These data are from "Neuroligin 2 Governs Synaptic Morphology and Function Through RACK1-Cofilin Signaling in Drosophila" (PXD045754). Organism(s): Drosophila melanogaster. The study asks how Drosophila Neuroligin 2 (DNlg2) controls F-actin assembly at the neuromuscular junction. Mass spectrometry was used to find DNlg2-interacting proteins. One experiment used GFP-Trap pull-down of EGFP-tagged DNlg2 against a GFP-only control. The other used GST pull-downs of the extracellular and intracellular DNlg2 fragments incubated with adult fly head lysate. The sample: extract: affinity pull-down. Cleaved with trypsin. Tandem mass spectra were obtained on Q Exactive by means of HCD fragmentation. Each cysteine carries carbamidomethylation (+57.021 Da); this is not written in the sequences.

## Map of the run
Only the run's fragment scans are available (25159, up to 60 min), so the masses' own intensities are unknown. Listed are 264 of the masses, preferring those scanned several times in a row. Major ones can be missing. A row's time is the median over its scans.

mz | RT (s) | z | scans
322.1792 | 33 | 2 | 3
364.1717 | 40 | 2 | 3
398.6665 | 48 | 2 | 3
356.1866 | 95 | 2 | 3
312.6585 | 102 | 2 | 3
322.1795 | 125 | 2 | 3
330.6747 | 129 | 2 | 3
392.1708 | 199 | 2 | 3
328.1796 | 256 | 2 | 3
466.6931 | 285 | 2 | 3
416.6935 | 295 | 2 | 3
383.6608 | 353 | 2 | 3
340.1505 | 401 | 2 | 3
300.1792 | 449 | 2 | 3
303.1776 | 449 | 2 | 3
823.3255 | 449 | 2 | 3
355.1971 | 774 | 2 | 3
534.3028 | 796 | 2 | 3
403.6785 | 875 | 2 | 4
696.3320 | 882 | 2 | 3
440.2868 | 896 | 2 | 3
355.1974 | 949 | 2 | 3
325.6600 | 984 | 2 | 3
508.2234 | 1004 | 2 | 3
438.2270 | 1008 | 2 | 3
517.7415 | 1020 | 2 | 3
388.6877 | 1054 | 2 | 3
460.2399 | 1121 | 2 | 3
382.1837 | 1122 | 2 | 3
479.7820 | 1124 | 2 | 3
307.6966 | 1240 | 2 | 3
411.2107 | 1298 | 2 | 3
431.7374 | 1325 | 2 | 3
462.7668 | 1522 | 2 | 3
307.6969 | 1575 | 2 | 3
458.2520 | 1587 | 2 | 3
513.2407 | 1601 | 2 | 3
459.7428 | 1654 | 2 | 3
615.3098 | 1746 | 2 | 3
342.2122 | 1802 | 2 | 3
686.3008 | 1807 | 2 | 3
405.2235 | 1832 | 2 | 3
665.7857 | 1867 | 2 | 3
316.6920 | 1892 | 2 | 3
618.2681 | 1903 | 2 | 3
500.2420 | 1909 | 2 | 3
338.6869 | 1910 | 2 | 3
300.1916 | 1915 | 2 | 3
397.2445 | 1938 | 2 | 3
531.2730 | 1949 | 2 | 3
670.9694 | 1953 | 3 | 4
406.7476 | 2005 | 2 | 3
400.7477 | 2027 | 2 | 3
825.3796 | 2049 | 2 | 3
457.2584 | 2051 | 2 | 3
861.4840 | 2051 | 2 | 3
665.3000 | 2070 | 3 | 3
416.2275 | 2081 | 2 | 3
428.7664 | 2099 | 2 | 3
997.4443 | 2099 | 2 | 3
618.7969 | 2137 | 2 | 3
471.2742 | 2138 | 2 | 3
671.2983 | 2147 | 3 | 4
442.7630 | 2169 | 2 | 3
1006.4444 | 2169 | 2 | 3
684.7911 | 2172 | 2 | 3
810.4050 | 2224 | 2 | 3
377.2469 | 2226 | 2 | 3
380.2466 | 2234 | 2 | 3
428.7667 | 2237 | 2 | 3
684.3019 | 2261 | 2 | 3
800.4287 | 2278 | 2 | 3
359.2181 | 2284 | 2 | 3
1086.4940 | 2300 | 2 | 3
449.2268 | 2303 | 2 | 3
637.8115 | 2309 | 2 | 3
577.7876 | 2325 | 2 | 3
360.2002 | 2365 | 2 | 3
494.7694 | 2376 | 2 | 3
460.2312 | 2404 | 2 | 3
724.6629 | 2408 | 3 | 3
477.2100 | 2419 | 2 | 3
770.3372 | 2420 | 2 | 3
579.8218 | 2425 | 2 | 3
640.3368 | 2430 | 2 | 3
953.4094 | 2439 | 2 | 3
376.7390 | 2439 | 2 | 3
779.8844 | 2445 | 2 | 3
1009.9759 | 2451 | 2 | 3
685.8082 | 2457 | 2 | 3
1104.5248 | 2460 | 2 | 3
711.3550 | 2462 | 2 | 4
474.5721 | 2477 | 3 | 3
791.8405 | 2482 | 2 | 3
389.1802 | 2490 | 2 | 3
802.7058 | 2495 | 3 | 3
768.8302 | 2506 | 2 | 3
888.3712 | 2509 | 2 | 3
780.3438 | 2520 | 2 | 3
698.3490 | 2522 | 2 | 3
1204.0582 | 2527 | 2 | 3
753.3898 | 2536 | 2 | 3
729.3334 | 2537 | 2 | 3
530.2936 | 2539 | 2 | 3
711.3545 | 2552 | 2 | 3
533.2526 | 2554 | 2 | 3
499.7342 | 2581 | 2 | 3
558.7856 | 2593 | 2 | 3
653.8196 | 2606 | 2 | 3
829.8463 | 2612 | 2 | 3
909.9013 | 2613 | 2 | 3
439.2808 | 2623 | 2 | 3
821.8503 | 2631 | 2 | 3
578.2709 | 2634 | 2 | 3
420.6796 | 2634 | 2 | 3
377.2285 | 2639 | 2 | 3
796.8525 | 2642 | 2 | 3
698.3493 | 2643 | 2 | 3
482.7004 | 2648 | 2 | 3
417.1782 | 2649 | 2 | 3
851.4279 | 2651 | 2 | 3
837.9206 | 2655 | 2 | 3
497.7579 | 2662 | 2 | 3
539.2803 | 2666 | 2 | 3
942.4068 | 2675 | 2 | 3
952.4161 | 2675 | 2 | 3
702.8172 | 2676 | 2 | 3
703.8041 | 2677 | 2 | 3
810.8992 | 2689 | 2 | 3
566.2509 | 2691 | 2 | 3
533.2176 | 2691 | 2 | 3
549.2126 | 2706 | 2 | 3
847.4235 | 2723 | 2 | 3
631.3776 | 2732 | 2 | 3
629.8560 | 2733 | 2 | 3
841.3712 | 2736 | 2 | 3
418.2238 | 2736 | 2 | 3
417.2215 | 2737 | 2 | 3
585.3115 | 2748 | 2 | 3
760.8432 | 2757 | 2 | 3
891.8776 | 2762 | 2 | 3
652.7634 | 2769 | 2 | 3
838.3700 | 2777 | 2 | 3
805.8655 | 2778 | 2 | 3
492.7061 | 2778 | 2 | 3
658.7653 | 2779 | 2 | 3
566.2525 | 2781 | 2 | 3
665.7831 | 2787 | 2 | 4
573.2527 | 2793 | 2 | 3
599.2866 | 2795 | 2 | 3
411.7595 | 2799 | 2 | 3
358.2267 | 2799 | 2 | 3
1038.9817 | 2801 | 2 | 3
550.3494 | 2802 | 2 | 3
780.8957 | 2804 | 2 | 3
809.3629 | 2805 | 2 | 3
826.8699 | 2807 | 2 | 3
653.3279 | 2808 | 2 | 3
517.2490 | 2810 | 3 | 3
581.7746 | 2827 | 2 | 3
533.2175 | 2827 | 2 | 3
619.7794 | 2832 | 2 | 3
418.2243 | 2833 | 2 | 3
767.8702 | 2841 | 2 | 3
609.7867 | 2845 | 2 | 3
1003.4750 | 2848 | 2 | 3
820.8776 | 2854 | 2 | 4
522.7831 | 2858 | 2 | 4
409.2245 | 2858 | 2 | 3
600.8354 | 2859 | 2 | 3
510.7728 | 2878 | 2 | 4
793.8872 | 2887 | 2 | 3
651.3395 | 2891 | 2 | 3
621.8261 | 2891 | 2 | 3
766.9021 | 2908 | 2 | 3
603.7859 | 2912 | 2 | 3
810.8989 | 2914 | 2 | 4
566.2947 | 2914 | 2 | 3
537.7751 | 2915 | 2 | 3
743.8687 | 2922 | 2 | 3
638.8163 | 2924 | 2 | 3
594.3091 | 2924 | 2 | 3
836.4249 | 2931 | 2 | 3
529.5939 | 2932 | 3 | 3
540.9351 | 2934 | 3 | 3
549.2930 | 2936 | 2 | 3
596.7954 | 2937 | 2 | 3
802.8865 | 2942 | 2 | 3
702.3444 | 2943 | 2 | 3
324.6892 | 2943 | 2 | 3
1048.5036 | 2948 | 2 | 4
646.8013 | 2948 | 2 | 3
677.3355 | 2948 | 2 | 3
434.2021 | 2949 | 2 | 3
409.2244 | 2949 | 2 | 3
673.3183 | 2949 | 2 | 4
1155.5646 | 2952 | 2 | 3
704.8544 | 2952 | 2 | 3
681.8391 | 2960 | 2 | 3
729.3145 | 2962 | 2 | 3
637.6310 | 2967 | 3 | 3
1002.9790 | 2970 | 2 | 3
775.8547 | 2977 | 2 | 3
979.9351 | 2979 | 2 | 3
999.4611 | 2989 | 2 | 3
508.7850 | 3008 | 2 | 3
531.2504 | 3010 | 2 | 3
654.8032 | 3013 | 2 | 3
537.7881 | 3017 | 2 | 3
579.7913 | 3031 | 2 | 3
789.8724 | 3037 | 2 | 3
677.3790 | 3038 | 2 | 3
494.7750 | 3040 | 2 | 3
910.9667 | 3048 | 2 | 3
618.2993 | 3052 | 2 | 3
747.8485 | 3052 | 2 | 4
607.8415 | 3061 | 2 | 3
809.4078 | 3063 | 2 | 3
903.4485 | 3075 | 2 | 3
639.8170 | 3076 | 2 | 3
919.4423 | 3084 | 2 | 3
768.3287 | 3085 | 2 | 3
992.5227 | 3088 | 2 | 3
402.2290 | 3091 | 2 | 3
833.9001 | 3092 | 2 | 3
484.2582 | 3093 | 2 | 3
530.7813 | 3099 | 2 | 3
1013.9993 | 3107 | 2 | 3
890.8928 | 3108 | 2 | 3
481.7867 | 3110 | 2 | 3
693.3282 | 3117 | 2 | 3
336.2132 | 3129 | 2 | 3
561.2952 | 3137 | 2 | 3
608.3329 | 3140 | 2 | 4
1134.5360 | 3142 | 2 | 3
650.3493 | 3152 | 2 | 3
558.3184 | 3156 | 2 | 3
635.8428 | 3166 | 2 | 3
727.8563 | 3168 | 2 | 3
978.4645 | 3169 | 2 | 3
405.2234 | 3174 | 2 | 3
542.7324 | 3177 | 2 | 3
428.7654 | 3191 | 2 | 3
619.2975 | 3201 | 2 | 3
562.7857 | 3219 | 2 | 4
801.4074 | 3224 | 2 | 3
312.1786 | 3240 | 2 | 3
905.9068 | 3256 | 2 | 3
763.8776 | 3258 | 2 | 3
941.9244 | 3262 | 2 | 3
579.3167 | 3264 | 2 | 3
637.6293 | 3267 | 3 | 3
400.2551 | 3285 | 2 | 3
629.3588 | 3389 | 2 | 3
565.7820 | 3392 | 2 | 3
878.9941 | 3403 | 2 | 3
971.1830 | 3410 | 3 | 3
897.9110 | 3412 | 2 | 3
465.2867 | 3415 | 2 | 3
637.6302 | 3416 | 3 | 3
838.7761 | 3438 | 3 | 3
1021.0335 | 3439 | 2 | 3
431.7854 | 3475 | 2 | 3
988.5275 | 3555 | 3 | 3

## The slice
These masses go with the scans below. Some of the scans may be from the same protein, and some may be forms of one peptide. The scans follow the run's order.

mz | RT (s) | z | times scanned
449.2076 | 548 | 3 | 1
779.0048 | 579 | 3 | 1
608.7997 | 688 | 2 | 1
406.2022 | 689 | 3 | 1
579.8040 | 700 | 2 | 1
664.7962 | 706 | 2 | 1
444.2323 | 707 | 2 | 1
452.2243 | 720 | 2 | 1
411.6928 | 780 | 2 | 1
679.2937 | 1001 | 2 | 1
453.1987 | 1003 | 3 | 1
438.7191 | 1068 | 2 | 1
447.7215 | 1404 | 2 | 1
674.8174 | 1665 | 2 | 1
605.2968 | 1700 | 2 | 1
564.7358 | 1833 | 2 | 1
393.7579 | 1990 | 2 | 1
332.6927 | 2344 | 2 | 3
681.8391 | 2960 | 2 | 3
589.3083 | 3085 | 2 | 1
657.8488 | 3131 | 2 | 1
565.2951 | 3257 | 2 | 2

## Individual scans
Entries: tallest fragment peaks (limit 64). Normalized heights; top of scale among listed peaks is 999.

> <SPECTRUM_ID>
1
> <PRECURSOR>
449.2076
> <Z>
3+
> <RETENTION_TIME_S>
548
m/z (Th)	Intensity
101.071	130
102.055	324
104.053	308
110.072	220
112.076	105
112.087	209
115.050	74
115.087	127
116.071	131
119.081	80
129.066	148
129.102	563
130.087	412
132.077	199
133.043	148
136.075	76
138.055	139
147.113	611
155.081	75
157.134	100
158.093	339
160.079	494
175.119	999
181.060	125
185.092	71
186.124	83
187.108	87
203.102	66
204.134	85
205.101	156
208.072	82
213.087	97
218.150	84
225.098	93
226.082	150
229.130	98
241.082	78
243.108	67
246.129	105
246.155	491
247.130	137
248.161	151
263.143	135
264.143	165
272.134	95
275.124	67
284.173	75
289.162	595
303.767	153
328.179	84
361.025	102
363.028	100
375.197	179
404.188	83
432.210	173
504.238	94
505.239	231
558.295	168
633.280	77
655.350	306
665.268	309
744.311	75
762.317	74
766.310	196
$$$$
Candidates, best first:
* QNNAREEEEAR (confident)
Ions assigned:
175.119 y(1)
246.155 y(2)
158.093 y(1)-NH3
102.055 imm. E
112.087 imm. R-NH3
375.197 y(3)
226.082 b(2)-NH3
101.071 a(1)
229.130 y(2)-NH3
504.238 y(4)
225.098 b(2)-H2O
633.280 y(5)
744.311 y(6)-H2O
762.317 y(6)
243.108 b(2)

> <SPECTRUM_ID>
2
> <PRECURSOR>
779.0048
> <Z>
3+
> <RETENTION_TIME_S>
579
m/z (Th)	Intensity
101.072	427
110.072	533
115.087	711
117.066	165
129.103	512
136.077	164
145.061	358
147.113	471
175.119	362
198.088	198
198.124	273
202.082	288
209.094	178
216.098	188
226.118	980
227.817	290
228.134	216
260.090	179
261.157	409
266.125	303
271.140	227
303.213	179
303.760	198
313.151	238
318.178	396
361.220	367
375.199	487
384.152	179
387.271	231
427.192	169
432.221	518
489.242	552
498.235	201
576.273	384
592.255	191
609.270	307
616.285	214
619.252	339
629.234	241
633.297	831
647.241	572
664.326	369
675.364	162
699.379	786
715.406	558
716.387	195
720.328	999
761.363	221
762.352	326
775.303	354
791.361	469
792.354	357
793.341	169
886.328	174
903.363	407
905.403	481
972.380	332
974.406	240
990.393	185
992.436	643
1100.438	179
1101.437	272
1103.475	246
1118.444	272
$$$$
Candidates, best first:
* SGDSYHQQSQPQSNASGSGGGGGGK (confident)
Ions assigned:
720.328 y(10)
226.118 int(QP)
633.297 y(9)
992.436 y(13)
647.241 b(6)
489.242 y(7)
110.072 imm. H
432.221 y(6)
129.103 y(1)-H2O
375.199 y(5)
905.403 y(12)
147.113 y(1)
791.361 y(11)
101.072 imm. Q
261.157 y(3)
903.363 b(8)
318.178 y(4)
576.273 y(8)
145.061 b(2)
775.303 b(7)
619.252 a(6)
972.380 b(9)-H2O
266.125 int(HQ)
202.082 int(SN)
198.124 int(QP-CO)
1101.437 b(10)-NH3
1118.444 b(10)
1103.475 y(14)-NH3
629.234 b(6)-H2O
313.151 int(SQP)
498.235 int(PQSNA)
198.088 int(QS-H2O)
216.098 int(QS)
990.393 b(9)
1100.438 b(10)-H2O
260.090 b(3)
886.328 b(8)-NH3
427.192 int(PQSN)
117.066 a(2)
136.077 imm. Y

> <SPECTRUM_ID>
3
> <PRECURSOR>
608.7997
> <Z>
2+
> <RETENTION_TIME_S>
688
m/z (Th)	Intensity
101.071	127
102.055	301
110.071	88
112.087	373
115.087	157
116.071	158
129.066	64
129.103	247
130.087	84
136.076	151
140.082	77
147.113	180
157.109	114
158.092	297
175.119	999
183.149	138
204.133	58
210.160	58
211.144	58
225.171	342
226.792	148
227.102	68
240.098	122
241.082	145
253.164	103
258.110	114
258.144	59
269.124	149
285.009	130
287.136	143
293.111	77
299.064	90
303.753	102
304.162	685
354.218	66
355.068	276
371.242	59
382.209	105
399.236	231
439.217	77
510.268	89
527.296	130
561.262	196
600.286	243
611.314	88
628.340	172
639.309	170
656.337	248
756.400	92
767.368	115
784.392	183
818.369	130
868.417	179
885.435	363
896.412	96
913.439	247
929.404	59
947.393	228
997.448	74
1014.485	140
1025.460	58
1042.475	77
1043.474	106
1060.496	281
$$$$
Candidates, best first:
* RLEQEQEER (confident)
Ions assigned:
175.119 y(1)
304.162 y(2)
112.087 imm. R-NH3
102.055 imm. E
158.092 y(1)-NH3
1060.496 y(8)
656.337 b(5)
913.439 b(7)
600.286 p-NH3^2
399.236 b(3)
947.393 y(7)
561.262 y(4)
784.392 b(6)
628.340 a(5)
639.309 b(5)-NH3
287.136 y(2)-NH3
1014.485 a(8)
527.296 b(4)
818.369 y(6)
101.071 imm. Q
240.098 int(EQ-H2O)
767.368 b(6)-NH3
258.110 int(EQ)
157.109 y(1)-H2O
1043.474 y(8)-NH3
382.209 b(3)-NH3
253.164 b(2)-NH3
896.412 b(7)-NH3
756.400 a(6)
510.268 b(4)-NH3
1042.475 b(8)
929.404 y(7)-H2O
371.242 a(3)
1025.460 b(8)-NH3

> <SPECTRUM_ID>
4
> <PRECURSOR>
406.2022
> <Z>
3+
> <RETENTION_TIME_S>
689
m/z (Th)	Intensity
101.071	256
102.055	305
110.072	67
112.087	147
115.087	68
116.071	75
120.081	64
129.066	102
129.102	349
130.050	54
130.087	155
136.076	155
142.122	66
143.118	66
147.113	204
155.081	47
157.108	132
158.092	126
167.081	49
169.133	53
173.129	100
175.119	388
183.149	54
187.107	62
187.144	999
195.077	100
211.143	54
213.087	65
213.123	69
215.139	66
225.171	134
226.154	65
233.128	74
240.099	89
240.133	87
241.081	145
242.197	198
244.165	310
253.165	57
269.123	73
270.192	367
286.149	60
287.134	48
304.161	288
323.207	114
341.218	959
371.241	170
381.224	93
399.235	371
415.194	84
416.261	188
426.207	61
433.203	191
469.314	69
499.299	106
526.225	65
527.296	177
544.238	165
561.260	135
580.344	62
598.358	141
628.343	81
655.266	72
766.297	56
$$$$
Same neutral mass as scan 3, at another charge and at about the same time. The peaks in common include scan 3's b(3), b(4), y(1), y(2) and y(4).
Candidates, best first:
* RLEQEQEER (confident)
Ions assigned:
175.119 y(1)
399.235 b(3)
270.192 b(2)
102.055 imm. E
304.161 y(2)
101.071 imm. Q
242.197 a(2)
433.203 y(3)
527.296 b(4)
371.241 a(3)
544.238 y(4)-NH3
112.087 imm. R-NH3
561.260 y(4)
157.108 y(1)-H2O
158.092 y(1)-NH3
499.299 a(4)
381.224 b(3)-H2O
415.194 y(3)-H2O
286.149 y(2)-H2O
253.165 b(2)-NH3
287.134 y(2)-NH3

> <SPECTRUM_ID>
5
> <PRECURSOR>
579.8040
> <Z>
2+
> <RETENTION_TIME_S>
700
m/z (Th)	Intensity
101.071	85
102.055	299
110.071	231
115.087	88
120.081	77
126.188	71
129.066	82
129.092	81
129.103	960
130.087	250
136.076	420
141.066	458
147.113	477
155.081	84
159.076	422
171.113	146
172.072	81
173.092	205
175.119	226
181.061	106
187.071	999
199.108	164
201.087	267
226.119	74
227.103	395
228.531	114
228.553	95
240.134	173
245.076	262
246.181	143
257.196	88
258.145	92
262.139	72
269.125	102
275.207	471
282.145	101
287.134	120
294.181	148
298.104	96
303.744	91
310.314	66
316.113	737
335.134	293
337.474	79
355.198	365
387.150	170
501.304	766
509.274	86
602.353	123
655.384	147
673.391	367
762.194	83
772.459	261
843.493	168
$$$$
Candidates, best first:
* ADEAVATPEKK (confident)
Ions assigned:
187.071 b(2)
129.103 y(1)-H2O
501.304 y(4)
316.113 b(3)
147.113 y(1)
275.207 y(2)
159.076 a(2)
227.103 int(PE)
673.391 y(6)
355.198 int(PEK)
102.055 imm. E
201.087 int(EA)
245.076 int(DE)
772.459 y(7)
130.087 y(1)-NH3
173.092 int(AT)
240.134 int(EK-H2O)
387.150 b(4)
843.493 y(8)
199.108 int(TP)
655.384 y(6)-H2O
171.113 int(AV)
602.353 y(5)
298.104 b(3)-H2O
258.145 int(EK)
257.196 y(2)-H2O
155.081 int(AT-H2O)

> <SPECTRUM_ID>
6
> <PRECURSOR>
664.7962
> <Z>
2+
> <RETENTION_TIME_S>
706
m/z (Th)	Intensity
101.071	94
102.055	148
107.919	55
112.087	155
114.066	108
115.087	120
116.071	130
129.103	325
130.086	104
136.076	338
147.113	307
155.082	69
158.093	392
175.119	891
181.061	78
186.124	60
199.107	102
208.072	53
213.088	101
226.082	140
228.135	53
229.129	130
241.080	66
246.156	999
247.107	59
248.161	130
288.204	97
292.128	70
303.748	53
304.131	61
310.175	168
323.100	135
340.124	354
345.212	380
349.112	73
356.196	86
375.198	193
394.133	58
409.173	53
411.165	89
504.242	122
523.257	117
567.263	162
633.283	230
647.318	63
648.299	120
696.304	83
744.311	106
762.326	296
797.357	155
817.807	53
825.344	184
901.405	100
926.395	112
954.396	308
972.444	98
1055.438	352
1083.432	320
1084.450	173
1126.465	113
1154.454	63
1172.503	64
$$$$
Compared with scan 1, this peptide measures about 17.02 Da lighter. Recurring here: that scan's y(1), y(2), y(3), y(4), y(5) and y(6). Moved by the same mass: scan 1's b(2) to 226.082.
Candidates, best first:
* [-17.0265]-QNNAREEEEAR (confident)
Ions assigned:
246.156 y(2)
175.119 y(1)
158.093 y(1)-NH3
340.124 b(3)
1055.438 a(9)
1083.432 b(9)
954.396 b(8)
762.326 y(6)
633.283 y(5)
375.198 y(3)
825.344 b(7)
567.263 b(5)
797.357 a(7)
112.087 imm. R-NH3
102.055 imm. E
226.082 b(2)
323.100 b(3)-NH3
229.129 y(2)-NH3
504.242 y(4)
926.395 a(8)
744.311 y(6)-H2O
901.405 y(7)-NH3
972.444 y(8)-NH3
101.071 imm. Q
411.165 b(4)
696.304 b(6)
394.133 b(4)-NH3
208.072 b(2)-H2O

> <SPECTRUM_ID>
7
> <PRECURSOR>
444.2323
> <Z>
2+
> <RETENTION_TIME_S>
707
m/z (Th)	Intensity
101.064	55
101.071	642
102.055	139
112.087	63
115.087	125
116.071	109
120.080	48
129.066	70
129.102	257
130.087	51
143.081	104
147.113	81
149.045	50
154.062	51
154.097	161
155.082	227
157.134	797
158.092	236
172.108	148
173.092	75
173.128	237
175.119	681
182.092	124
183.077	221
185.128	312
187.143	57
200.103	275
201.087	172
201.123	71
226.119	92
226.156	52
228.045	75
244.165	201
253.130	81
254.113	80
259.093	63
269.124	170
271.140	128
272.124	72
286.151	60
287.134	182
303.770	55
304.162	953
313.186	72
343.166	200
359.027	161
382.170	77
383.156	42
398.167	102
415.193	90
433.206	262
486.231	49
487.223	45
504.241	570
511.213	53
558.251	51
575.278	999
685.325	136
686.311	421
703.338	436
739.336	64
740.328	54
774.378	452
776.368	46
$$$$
Candidates, best first:
* LAQAAEER (confident)
Ions assigned:
575.278 y(5)
304.162 y(2)
157.134 a(2)
175.119 y(1)
101.071 imm. Q
504.241 y(4)
774.378 y(7)
703.338 y(6)
686.311 y(6)-NH3
185.128 b(2)
200.103 int(AQ)
433.206 y(3)
158.092 y(1)-NH3
183.077 int(AE-H2O)
343.166 y(6)-H2O^2
287.134 y(2)-NH3
201.087 int(AE)
172.108 int(AQ-CO)
102.055 imm. E
685.325 y(6)-H2O
271.140 int(AQA)
115.087 int(AA-CO)
143.081 int(AA)
415.193 y(3)-H2O
254.113 int(AAE-H2O)
173.092 int(AE-CO)
272.124 int(AAE)
313.186 b(3)
112.087 imm. R-NH3
259.093 int(EE)
286.151 y(2)-H2O
558.251 y(5)-NH3
486.231 y(4)-H2O

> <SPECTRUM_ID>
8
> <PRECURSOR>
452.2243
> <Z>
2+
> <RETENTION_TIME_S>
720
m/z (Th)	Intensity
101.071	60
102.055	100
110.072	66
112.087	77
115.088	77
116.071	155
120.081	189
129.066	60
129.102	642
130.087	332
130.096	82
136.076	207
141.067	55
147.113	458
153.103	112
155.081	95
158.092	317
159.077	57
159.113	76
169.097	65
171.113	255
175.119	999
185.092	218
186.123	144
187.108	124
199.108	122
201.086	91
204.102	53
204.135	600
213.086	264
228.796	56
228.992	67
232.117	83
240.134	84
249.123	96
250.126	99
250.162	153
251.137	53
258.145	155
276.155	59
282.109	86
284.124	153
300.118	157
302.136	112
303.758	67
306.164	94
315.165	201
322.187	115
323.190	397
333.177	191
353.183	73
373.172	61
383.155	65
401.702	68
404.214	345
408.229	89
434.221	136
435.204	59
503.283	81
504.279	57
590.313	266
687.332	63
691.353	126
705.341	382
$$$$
Candidates, best first:
* TPDSVAEGK (confident)
Ions assigned:
129.102 y(1)-H2O
204.135 y(2)
147.113 y(1)
705.341 y(7)
404.214 y(4)
130.087 y(1)-NH3
590.313 y(6)
171.113 a(2)
315.165 y(3)-H2O
333.177 y(3)
300.118 int(PDS)
258.145 int(SVA)
284.124 int(DSV-H2O)
186.123 y(2)-H2O
187.108 y(2)-NH3
199.108 b(2)
302.136 int(DSV)
102.055 imm. E
282.109 int(PDS-H2O)
240.134 int(SVA-H2O)
503.283 y(5)
401.702 y(8)^2
383.155 b(4)-H2O
687.332 y(7)-H2O
373.172 int(DSVA)

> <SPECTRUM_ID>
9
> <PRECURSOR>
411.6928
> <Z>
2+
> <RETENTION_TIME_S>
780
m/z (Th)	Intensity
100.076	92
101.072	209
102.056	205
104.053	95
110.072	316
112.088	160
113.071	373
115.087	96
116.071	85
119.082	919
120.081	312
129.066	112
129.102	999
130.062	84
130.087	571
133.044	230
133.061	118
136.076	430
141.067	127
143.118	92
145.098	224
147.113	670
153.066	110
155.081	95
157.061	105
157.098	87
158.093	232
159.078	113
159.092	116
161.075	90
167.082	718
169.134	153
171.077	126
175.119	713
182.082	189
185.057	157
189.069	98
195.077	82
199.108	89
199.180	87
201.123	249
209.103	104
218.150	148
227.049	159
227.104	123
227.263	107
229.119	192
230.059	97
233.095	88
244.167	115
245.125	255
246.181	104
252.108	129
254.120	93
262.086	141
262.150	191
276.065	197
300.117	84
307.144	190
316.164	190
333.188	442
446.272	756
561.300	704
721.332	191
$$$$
Candidates, best first:
* TCDIASR (confident)
Ions assigned:
446.272 y(4)
175.119 y(1)
561.300 y(5)
333.188 y(3)
245.125 y(2)-NH3
158.093 y(1)-NH3
133.044 imm. C(cam)
262.150 y(2)
721.332 y(6)
316.164 y(3)-NH3
112.088 imm. R-NH3
262.086 b(2)

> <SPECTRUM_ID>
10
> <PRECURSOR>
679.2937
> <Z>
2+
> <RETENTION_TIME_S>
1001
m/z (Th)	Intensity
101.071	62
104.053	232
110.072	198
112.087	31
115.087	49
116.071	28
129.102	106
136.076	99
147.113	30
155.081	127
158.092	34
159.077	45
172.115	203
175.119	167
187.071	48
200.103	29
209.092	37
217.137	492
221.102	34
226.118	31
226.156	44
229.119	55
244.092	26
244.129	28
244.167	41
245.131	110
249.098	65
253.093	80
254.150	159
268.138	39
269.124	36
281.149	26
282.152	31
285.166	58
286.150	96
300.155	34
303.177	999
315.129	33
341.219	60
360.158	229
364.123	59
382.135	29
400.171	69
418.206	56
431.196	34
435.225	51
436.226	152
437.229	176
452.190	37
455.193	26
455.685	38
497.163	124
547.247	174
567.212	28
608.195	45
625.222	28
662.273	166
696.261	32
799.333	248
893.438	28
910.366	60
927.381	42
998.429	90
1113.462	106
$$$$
Candidates, best first:
* MLDAQHDEDQR (confident)
Ions assigned:
303.177 y(2)
217.137 a(2)
799.333 y(6)
104.053 imm. M
360.158 b(3)
110.072 imm. H
547.247 y(4)
175.119 y(1)
662.273 y(5)
497.163 int(HDED)
245.131 b(2)
1113.462 y(9)
286.150 y(2)-NH3
998.429 y(8)
253.093 int(HD)
400.171 y(6)^2
101.071 imm. Q
910.366 y(7)-NH3
364.123 int(HDE-H2O)
285.166 y(2)-H2O
418.206 y(3)
229.119 int(LD)
187.071 int(DA)
159.077 int(DA-CO)
455.685 y(7)-NH3^2
452.190 int(DAQH)
158.092 y(1)-NH3
431.196 b(4)
300.155 int(LDA)
315.129 int(DAQ)
112.087 imm. R-NH3
200.103 int(AQ)
382.135 int(HDE)
455.193 y(7)-H2O^2
244.092 int(DQ)

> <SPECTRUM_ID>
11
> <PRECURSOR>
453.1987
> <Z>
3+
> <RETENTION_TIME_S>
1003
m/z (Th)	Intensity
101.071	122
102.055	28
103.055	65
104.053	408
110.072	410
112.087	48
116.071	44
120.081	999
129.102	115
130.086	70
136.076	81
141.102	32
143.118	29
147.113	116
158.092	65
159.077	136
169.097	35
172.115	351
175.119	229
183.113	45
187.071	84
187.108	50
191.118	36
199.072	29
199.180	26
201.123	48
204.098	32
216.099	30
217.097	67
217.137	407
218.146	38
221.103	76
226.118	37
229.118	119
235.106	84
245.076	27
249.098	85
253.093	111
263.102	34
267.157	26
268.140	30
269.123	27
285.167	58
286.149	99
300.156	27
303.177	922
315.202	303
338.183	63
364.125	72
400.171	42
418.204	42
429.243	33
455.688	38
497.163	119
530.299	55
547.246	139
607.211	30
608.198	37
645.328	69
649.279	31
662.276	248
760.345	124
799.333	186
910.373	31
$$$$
The same neutral mass as scan 10, in a different charge state and at about the same time. Recurring here: scan 10's y(1), y(2), y(3), y(4), y(5), y(6) and y(6)^2.
Candidates, best first:
* MLDAQHDEDQR (confident)
Ions assigned:
303.177 y(2)
110.072 imm. H
104.053 imm. M
217.137 a(2)
662.276 y(5)
175.119 y(1)
799.333 y(6)
547.246 y(4)
159.077 int(DA-CO)
101.071 imm. Q
229.118 int(LD)
497.163 int(HDED)
253.093 int(HD)
286.149 y(2)-NH3
187.071 int(DA)
158.092 y(1)-NH3
285.167 y(2)-H2O
112.087 imm. R-NH3
201.123 int(LD-CO)
418.204 y(3)
400.171 y(6)^2
455.688 y(7)-NH3^2
910.373 y(7)-NH3
102.055 imm. E
245.076 int(DE)
300.156 int(LDA)

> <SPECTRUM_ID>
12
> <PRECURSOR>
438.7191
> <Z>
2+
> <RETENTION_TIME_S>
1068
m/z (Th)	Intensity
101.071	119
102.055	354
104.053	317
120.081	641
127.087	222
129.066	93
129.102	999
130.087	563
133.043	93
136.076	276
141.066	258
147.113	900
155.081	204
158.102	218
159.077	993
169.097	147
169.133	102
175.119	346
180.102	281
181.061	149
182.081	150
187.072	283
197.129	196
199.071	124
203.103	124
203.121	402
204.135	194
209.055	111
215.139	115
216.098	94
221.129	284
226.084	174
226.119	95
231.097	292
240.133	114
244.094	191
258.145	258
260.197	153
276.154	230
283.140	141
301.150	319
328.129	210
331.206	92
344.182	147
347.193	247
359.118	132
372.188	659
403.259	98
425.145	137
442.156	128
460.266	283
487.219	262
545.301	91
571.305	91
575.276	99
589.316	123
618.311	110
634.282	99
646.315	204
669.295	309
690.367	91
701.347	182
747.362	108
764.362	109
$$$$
Candidates, best first:
* DATELAEK (probable)
Ions assigned:
129.102 y(1)-H2O
159.077 a(2)
147.113 y(1)
130.087 y(1)-NH3
102.055 imm. E
187.072 b(2)
258.145 y(2)-H2O
347.193 y(3)
276.154 y(2)
344.182 int(TEL)
589.316 y(5)
690.367 y(6)
571.305 y(5)-H2O

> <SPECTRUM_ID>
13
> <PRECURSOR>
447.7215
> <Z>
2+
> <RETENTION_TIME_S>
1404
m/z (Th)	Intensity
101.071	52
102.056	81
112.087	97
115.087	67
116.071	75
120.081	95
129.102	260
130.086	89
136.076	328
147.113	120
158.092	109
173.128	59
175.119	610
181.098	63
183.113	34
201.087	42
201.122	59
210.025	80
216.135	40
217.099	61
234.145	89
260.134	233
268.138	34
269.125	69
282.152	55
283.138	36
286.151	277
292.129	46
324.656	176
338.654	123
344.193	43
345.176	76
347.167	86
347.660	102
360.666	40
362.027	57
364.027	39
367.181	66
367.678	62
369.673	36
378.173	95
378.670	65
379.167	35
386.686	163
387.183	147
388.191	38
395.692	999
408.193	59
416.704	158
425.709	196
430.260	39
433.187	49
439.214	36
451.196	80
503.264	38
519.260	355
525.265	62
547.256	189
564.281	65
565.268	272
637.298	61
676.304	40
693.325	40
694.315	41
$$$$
Candidates, best first: no reliable match

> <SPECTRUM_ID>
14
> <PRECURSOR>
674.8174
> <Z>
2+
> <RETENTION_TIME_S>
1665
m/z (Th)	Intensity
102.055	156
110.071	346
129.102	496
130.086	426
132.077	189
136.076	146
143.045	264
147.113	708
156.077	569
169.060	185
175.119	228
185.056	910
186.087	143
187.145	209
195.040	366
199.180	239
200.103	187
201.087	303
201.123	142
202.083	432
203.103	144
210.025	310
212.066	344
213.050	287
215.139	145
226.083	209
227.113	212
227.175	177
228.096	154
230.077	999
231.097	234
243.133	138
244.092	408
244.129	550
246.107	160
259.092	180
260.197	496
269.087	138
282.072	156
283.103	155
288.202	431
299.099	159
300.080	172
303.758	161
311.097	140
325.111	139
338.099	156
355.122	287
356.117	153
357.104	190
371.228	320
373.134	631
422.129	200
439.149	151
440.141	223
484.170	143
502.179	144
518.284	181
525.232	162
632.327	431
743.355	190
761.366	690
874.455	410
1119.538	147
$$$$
Candidates, best first:
* DNSGTIENEELK (confident)
Ions assigned:
230.077 b(2)
147.113 y(1)
761.366 y(6)
373.134 int(ENE)
129.102 y(1)-H2O
260.197 y(2)
202.083 a(2)
632.327 y(5)
130.086 y(1)-NH3
874.455 y(7)
212.066 b(2)-H2O
371.228 y(3)-H2O
213.050 b(2)-NH3
355.122 int(ENE-H2O)
357.104 b(4)-NH3
743.355 y(6)-H2O
518.284 y(4)
300.080 b(3)-NH3
246.107 int(SGT)
299.099 b(3)-H2O
102.055 imm. E
228.096 int(SGT-H2O)
356.117 b(4)-H2O
502.179 int(ENEE)

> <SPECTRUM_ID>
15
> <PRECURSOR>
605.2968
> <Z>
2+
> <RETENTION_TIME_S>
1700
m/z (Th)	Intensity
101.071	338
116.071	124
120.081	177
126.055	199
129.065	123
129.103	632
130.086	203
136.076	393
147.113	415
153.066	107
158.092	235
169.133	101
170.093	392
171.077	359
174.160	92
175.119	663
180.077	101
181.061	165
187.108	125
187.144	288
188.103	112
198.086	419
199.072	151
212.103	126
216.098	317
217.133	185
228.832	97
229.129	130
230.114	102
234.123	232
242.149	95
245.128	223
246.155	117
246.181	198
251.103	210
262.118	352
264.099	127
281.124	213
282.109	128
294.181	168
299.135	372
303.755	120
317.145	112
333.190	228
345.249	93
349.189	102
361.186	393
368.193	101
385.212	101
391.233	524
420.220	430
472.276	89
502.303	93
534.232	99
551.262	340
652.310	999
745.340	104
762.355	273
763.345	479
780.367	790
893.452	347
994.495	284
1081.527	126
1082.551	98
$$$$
Candidates, best first:
* QSTLQTMSSAR (confident)
Ions assigned:
652.310 y(6)
780.367 y(7)
175.119 y(1)
763.345 y(7)-NH3
420.220 y(4)
198.086 b(2)-H2O
299.135 b(3)-H2O
893.452 y(8)
551.262 y(5)
101.071 a(1)
216.098 b(2)
994.495 y(9)
762.355 y(7)-H2O
158.092 y(1)-NH3
333.190 y(3)
199.072 b(2)-NH3
229.129 y(2)-NH3
212.103 int(QT-H2O)
1081.527 y(10)
246.155 y(2)
317.145 b(3)
188.103 a(2)
230.114 int(QT)
534.232 y(5)-NH3
242.149 int(LQ)

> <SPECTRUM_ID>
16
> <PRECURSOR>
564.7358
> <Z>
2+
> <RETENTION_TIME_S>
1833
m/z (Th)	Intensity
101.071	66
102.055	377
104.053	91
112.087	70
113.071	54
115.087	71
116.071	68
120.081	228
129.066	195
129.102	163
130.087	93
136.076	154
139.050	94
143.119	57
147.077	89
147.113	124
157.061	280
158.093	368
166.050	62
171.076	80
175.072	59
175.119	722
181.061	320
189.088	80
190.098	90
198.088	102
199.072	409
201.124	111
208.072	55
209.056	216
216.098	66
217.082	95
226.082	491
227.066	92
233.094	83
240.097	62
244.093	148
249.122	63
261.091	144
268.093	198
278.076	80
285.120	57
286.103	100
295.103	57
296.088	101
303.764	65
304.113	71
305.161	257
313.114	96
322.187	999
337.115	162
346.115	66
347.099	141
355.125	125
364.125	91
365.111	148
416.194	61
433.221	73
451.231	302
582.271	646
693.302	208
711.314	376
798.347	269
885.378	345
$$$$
Candidates, best first:
* ENSSEMEFR (confident)
Ions assigned:
322.187 y(2)
175.119 y(1)
582.271 y(4)
226.082 b(2)-H2O
199.072 int(SE-H2O)
102.055 a(1)
711.314 y(5)
158.093 y(1)-NH3
885.378 y(7)
451.231 y(3)
157.061 int(SS-H2O)
798.347 y(6)
305.161 y(2)-NH3
120.081 imm. F
693.302 y(5)-H2O
244.093 b(2)
261.091 int(EM)
286.103 int(SSE-H2O)
313.114 b(3)-H2O
217.082 int(SE)
227.066 b(2)-NH3
104.053 imm. M
147.077 int(SS-CO)
233.094 int(EM-CO)
189.088 int(SE-CO)
433.221 y(3)-H2O
304.113 int(SSE)
112.087 imm. R-NH3
216.098 a(2)
175.072 int(SS)

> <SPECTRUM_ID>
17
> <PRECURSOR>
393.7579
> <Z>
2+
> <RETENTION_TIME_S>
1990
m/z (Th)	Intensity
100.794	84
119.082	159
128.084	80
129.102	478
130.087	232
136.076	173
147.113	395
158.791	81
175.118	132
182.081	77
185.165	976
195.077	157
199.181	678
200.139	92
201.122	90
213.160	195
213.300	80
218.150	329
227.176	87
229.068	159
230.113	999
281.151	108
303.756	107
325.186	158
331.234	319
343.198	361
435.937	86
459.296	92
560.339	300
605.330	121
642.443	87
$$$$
Candidates, best first:
* LITQLAK (probable)
Ions assigned:
199.181 a(2)
129.102 y(1)-H2O
147.113 y(1)
343.198 int(ITQ)
218.150 y(2)
331.234 y(3)
560.339 y(5)
130.087 y(1)-NH3
325.186 int(ITQ-H2O)
459.296 y(4)
200.139 y(2)-H2O
201.122 y(2)-NH3
227.176 b(2)

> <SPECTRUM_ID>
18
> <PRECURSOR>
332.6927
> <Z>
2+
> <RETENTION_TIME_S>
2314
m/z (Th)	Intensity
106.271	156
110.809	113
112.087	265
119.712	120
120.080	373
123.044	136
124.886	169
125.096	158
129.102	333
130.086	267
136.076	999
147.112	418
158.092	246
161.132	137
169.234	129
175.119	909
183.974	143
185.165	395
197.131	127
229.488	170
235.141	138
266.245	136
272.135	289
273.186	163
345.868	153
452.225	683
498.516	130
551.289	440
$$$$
Candidates, best first: unidentified

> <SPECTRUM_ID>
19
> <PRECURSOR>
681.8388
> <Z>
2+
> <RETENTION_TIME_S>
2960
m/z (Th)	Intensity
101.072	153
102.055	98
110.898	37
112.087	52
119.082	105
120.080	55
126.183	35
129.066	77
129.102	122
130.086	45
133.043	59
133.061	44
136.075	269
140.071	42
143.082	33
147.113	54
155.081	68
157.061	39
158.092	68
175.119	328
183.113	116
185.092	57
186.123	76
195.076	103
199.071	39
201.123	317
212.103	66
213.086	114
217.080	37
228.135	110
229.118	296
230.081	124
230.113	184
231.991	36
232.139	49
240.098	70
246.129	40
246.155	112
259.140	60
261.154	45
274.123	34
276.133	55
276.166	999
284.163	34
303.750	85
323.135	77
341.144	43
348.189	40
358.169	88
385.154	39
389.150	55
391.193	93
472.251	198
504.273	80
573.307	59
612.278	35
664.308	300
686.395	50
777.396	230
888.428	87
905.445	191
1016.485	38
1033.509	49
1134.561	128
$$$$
Candidates, best first:
* VETQQLCLDTR (confident)
Ions assigned:
276.166 y(2)
175.119 y(1)
201.123 a(2)
664.308 y(5)
229.118 b(2)
777.396 y(6)
905.445 y(7)
230.113 int(TQ)
101.072 imm. Q
1134.561 y(9)
102.055 imm. E
391.193 y(3)
358.169 int(TQQ)
888.428 y(7)-NH3
504.273 y(4)
158.092 y(1)-NH3
212.103 int(TQ-H2O)
259.140 y(2)-NH3
133.043 imm. C(cam)
389.150 int(CLD)
112.087 imm. R-NH3
1033.509 y(8)
246.129 int(LC-CO)
199.071 int(DT-H2O)
1016.485 y(8)-NH3
217.080 int(DT)
274.123 int(LC)

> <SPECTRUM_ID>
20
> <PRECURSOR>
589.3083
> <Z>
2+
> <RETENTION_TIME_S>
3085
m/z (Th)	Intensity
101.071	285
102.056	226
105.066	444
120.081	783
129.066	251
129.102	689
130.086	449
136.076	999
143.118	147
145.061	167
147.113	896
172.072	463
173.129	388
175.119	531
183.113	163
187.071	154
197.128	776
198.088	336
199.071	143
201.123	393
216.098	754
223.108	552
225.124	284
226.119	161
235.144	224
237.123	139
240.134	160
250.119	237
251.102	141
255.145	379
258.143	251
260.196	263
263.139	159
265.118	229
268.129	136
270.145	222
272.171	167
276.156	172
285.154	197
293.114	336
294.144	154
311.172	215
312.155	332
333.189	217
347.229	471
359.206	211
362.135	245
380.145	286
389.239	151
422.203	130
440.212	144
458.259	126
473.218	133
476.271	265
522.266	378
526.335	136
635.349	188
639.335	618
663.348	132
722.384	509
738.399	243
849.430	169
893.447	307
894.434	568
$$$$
Candidates, best first:
* [-17.0265]-QISQVYESIK (confident)
Ions assigned:
136.076 imm. Y
147.113 y(1)
197.128 a(2)
129.102 y(1)-H2O
639.335 y(5)
347.229 y(3)
130.086 y(1)-NH3
312.155 b(3)
380.145 int(YES)
101.071 imm. Q
225.124 b(2)
476.271 y(4)
260.196 y(2)
362.135 int(YES-H2O)
738.399 y(6)
102.056 imm. E
849.430 y(7)-NH3
294.144 b(3)-H2O
440.212 b(4)
422.203 b(4)-H2O
458.259 y(4)-H2O

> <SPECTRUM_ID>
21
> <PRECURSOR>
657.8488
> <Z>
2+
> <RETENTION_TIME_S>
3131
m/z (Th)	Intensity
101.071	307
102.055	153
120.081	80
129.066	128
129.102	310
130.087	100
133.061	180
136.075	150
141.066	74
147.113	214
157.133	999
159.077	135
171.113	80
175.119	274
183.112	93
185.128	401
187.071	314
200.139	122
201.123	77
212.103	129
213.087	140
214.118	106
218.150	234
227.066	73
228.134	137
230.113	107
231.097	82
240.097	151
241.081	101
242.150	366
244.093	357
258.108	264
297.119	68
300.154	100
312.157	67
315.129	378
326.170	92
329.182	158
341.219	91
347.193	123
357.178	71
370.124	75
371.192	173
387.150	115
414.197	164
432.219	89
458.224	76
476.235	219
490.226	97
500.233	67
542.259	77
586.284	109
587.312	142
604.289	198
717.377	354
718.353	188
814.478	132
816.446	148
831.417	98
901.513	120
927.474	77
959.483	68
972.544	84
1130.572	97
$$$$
Candidates, best first:
* ALGEQVIQEEAK (confident)
Ions assigned:
157.133 a(2)
185.128 b(2)
315.129 int(GEQ)
242.150 b(3)
717.377 y(6)
129.102 y(1)-H2O
101.071 imm. Q
218.150 y(2)
476.235 y(4)
147.113 y(1)
604.289 y(5)
371.192 b(4)
414.197 int(GEQV)
329.182 y(3)-H2O
102.055 imm. E
816.446 y(7)
347.193 y(3)
200.139 y(2)-H2O
387.150 int(QEE)
586.284 y(5)-H2O
130.087 y(1)-NH3
300.154 int(LGE)
1130.572 y(10)
341.219 int(QVI)
201.123 y(2)-NH3
927.474 y(8)-NH3
458.224 y(4)-H2O
357.178 int(EQV)
297.119 int(GEQ-H2O)
500.233 int(IQEE)
Another precursor seems to contribute: GATQQILDEADR, charge 2, m/z 658.83; its peaks: b(2) 129.066, y(1) 175.119, b(3) 230.113, y(4) 490.226, y(7) 831.417, y(8) 959.483

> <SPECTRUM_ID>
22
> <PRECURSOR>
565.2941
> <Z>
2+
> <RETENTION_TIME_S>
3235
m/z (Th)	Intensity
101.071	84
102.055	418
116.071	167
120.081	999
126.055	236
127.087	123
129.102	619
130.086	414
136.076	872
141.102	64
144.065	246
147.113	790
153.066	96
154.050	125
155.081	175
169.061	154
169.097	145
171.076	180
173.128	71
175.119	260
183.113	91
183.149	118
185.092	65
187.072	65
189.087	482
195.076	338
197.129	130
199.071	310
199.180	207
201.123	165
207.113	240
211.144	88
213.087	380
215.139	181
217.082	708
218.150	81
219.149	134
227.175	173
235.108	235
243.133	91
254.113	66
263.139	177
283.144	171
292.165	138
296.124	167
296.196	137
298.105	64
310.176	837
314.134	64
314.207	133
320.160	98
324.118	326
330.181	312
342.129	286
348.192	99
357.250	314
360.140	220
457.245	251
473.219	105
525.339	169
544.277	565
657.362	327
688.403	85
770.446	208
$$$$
Candidates, best first:
* [+42.0106]-TSEIISFYK (confident)
Ions assigned:
120.081 imm. F
136.076 imm. Y
310.176 y(2)
147.113 y(1)
217.082 int(SE)
129.102 y(1)-H2O
544.277 y(4)
189.087 int(SE-CO)
102.055 imm. E
130.086 y(1)-NH3
213.087 b(2)-H2O
657.362 y(5)
330.181 int(ISF-H2O)
199.071 int(SE-H2O)
342.129 b(3)-H2O
457.245 y(3)
144.065 b(1)
207.113 int(SF-CO)
235.108 int(SF)
360.140 b(3)
770.446 y(6)
199.180 int(II-CO)
215.139 int(EI-CO)
227.175 int(II)
116.071 a(1)
201.123 int(IS)
292.165 y(2)-H2O
296.196 int(IIS-H2O)
314.207 int(IIS)
473.219 b(4)
348.192 int(ISF)
183.113 int(IS-H2O)
243.133 int(EI)
173.128 int(IS-CO)

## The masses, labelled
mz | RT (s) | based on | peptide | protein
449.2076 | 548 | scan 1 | QNNAREEEEAR | eIF3a
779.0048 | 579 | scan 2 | SGDSYHQQSQPQSNASGSGGGGGGK | Srp19
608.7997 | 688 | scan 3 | RLEQEQEER | eIF3a
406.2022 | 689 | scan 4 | RLEQEQEER | eIF3a
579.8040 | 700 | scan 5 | ADEAVATPEKK | Df31
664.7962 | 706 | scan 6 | [-17.0265]-QNNAREEEEAR | eIF3a
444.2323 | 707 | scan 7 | LAQAAEER | eIF3a
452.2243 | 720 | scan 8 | TPDSVAEGK | Fatty acyl-CoA reductase (Q9VG86)
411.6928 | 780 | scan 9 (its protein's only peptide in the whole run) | TCDIASR | GH19483p (Q9W5W7) (rests on one peptide)
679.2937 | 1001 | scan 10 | MLDAQHDEDQR | betaCOP
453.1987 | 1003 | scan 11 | MLDAQHDEDQR | betaCOP
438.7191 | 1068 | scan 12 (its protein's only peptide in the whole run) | DATELAEK | l(3)07882 (rests on one peptide)
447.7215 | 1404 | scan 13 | no label | -
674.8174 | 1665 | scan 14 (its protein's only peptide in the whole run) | DNSGTIENEELK | Cbp53E (rests on one peptide)
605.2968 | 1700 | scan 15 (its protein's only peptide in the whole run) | QSTLQTMSSAR | Not10 (rests on one peptide)
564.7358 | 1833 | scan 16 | ENSSEMEFR | Srp19
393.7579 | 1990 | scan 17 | LITQLAK | Fatty acyl-CoA reductase (Q9VG86)
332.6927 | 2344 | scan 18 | no label | -
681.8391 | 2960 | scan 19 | VETQQLCLDTR | eIF3a
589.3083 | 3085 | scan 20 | [-17.0265]-QISQVYESIK | eIF3a
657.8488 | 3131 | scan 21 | ALGEQVIQEEAK | Fatty acyl-CoA reductase (Q9VG86)
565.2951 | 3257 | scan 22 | [+42.0106]-TSEIISFYK | Fatty acyl-CoA reductase (Q9VG86)

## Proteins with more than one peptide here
- Scans 1, 3, 4, 6, 7, 19 and 20: 5 peptides of Eukaryotic translation initiation factor 3 subunit A (eIF3a, Q9VN25). These scans cover residues 227-237, 445-454, 588-598, 614-622 and 826-833 of its 1140 residues.
- Scans 2 and 16: 2 peptides of Signal recognition particle 19 kDa protein (Srp19, P49963). These scans cover residues 78-86 and 129-153 of its 160 residues.
- Scans 8, 17, 21 and 22: 4 peptides of Fatty acyl-CoA reductase (anon-WO0140519.58, Q9VG86). These scans cover residues 2-10, 134-140, 211-222 and 457-465 of its 501 residues.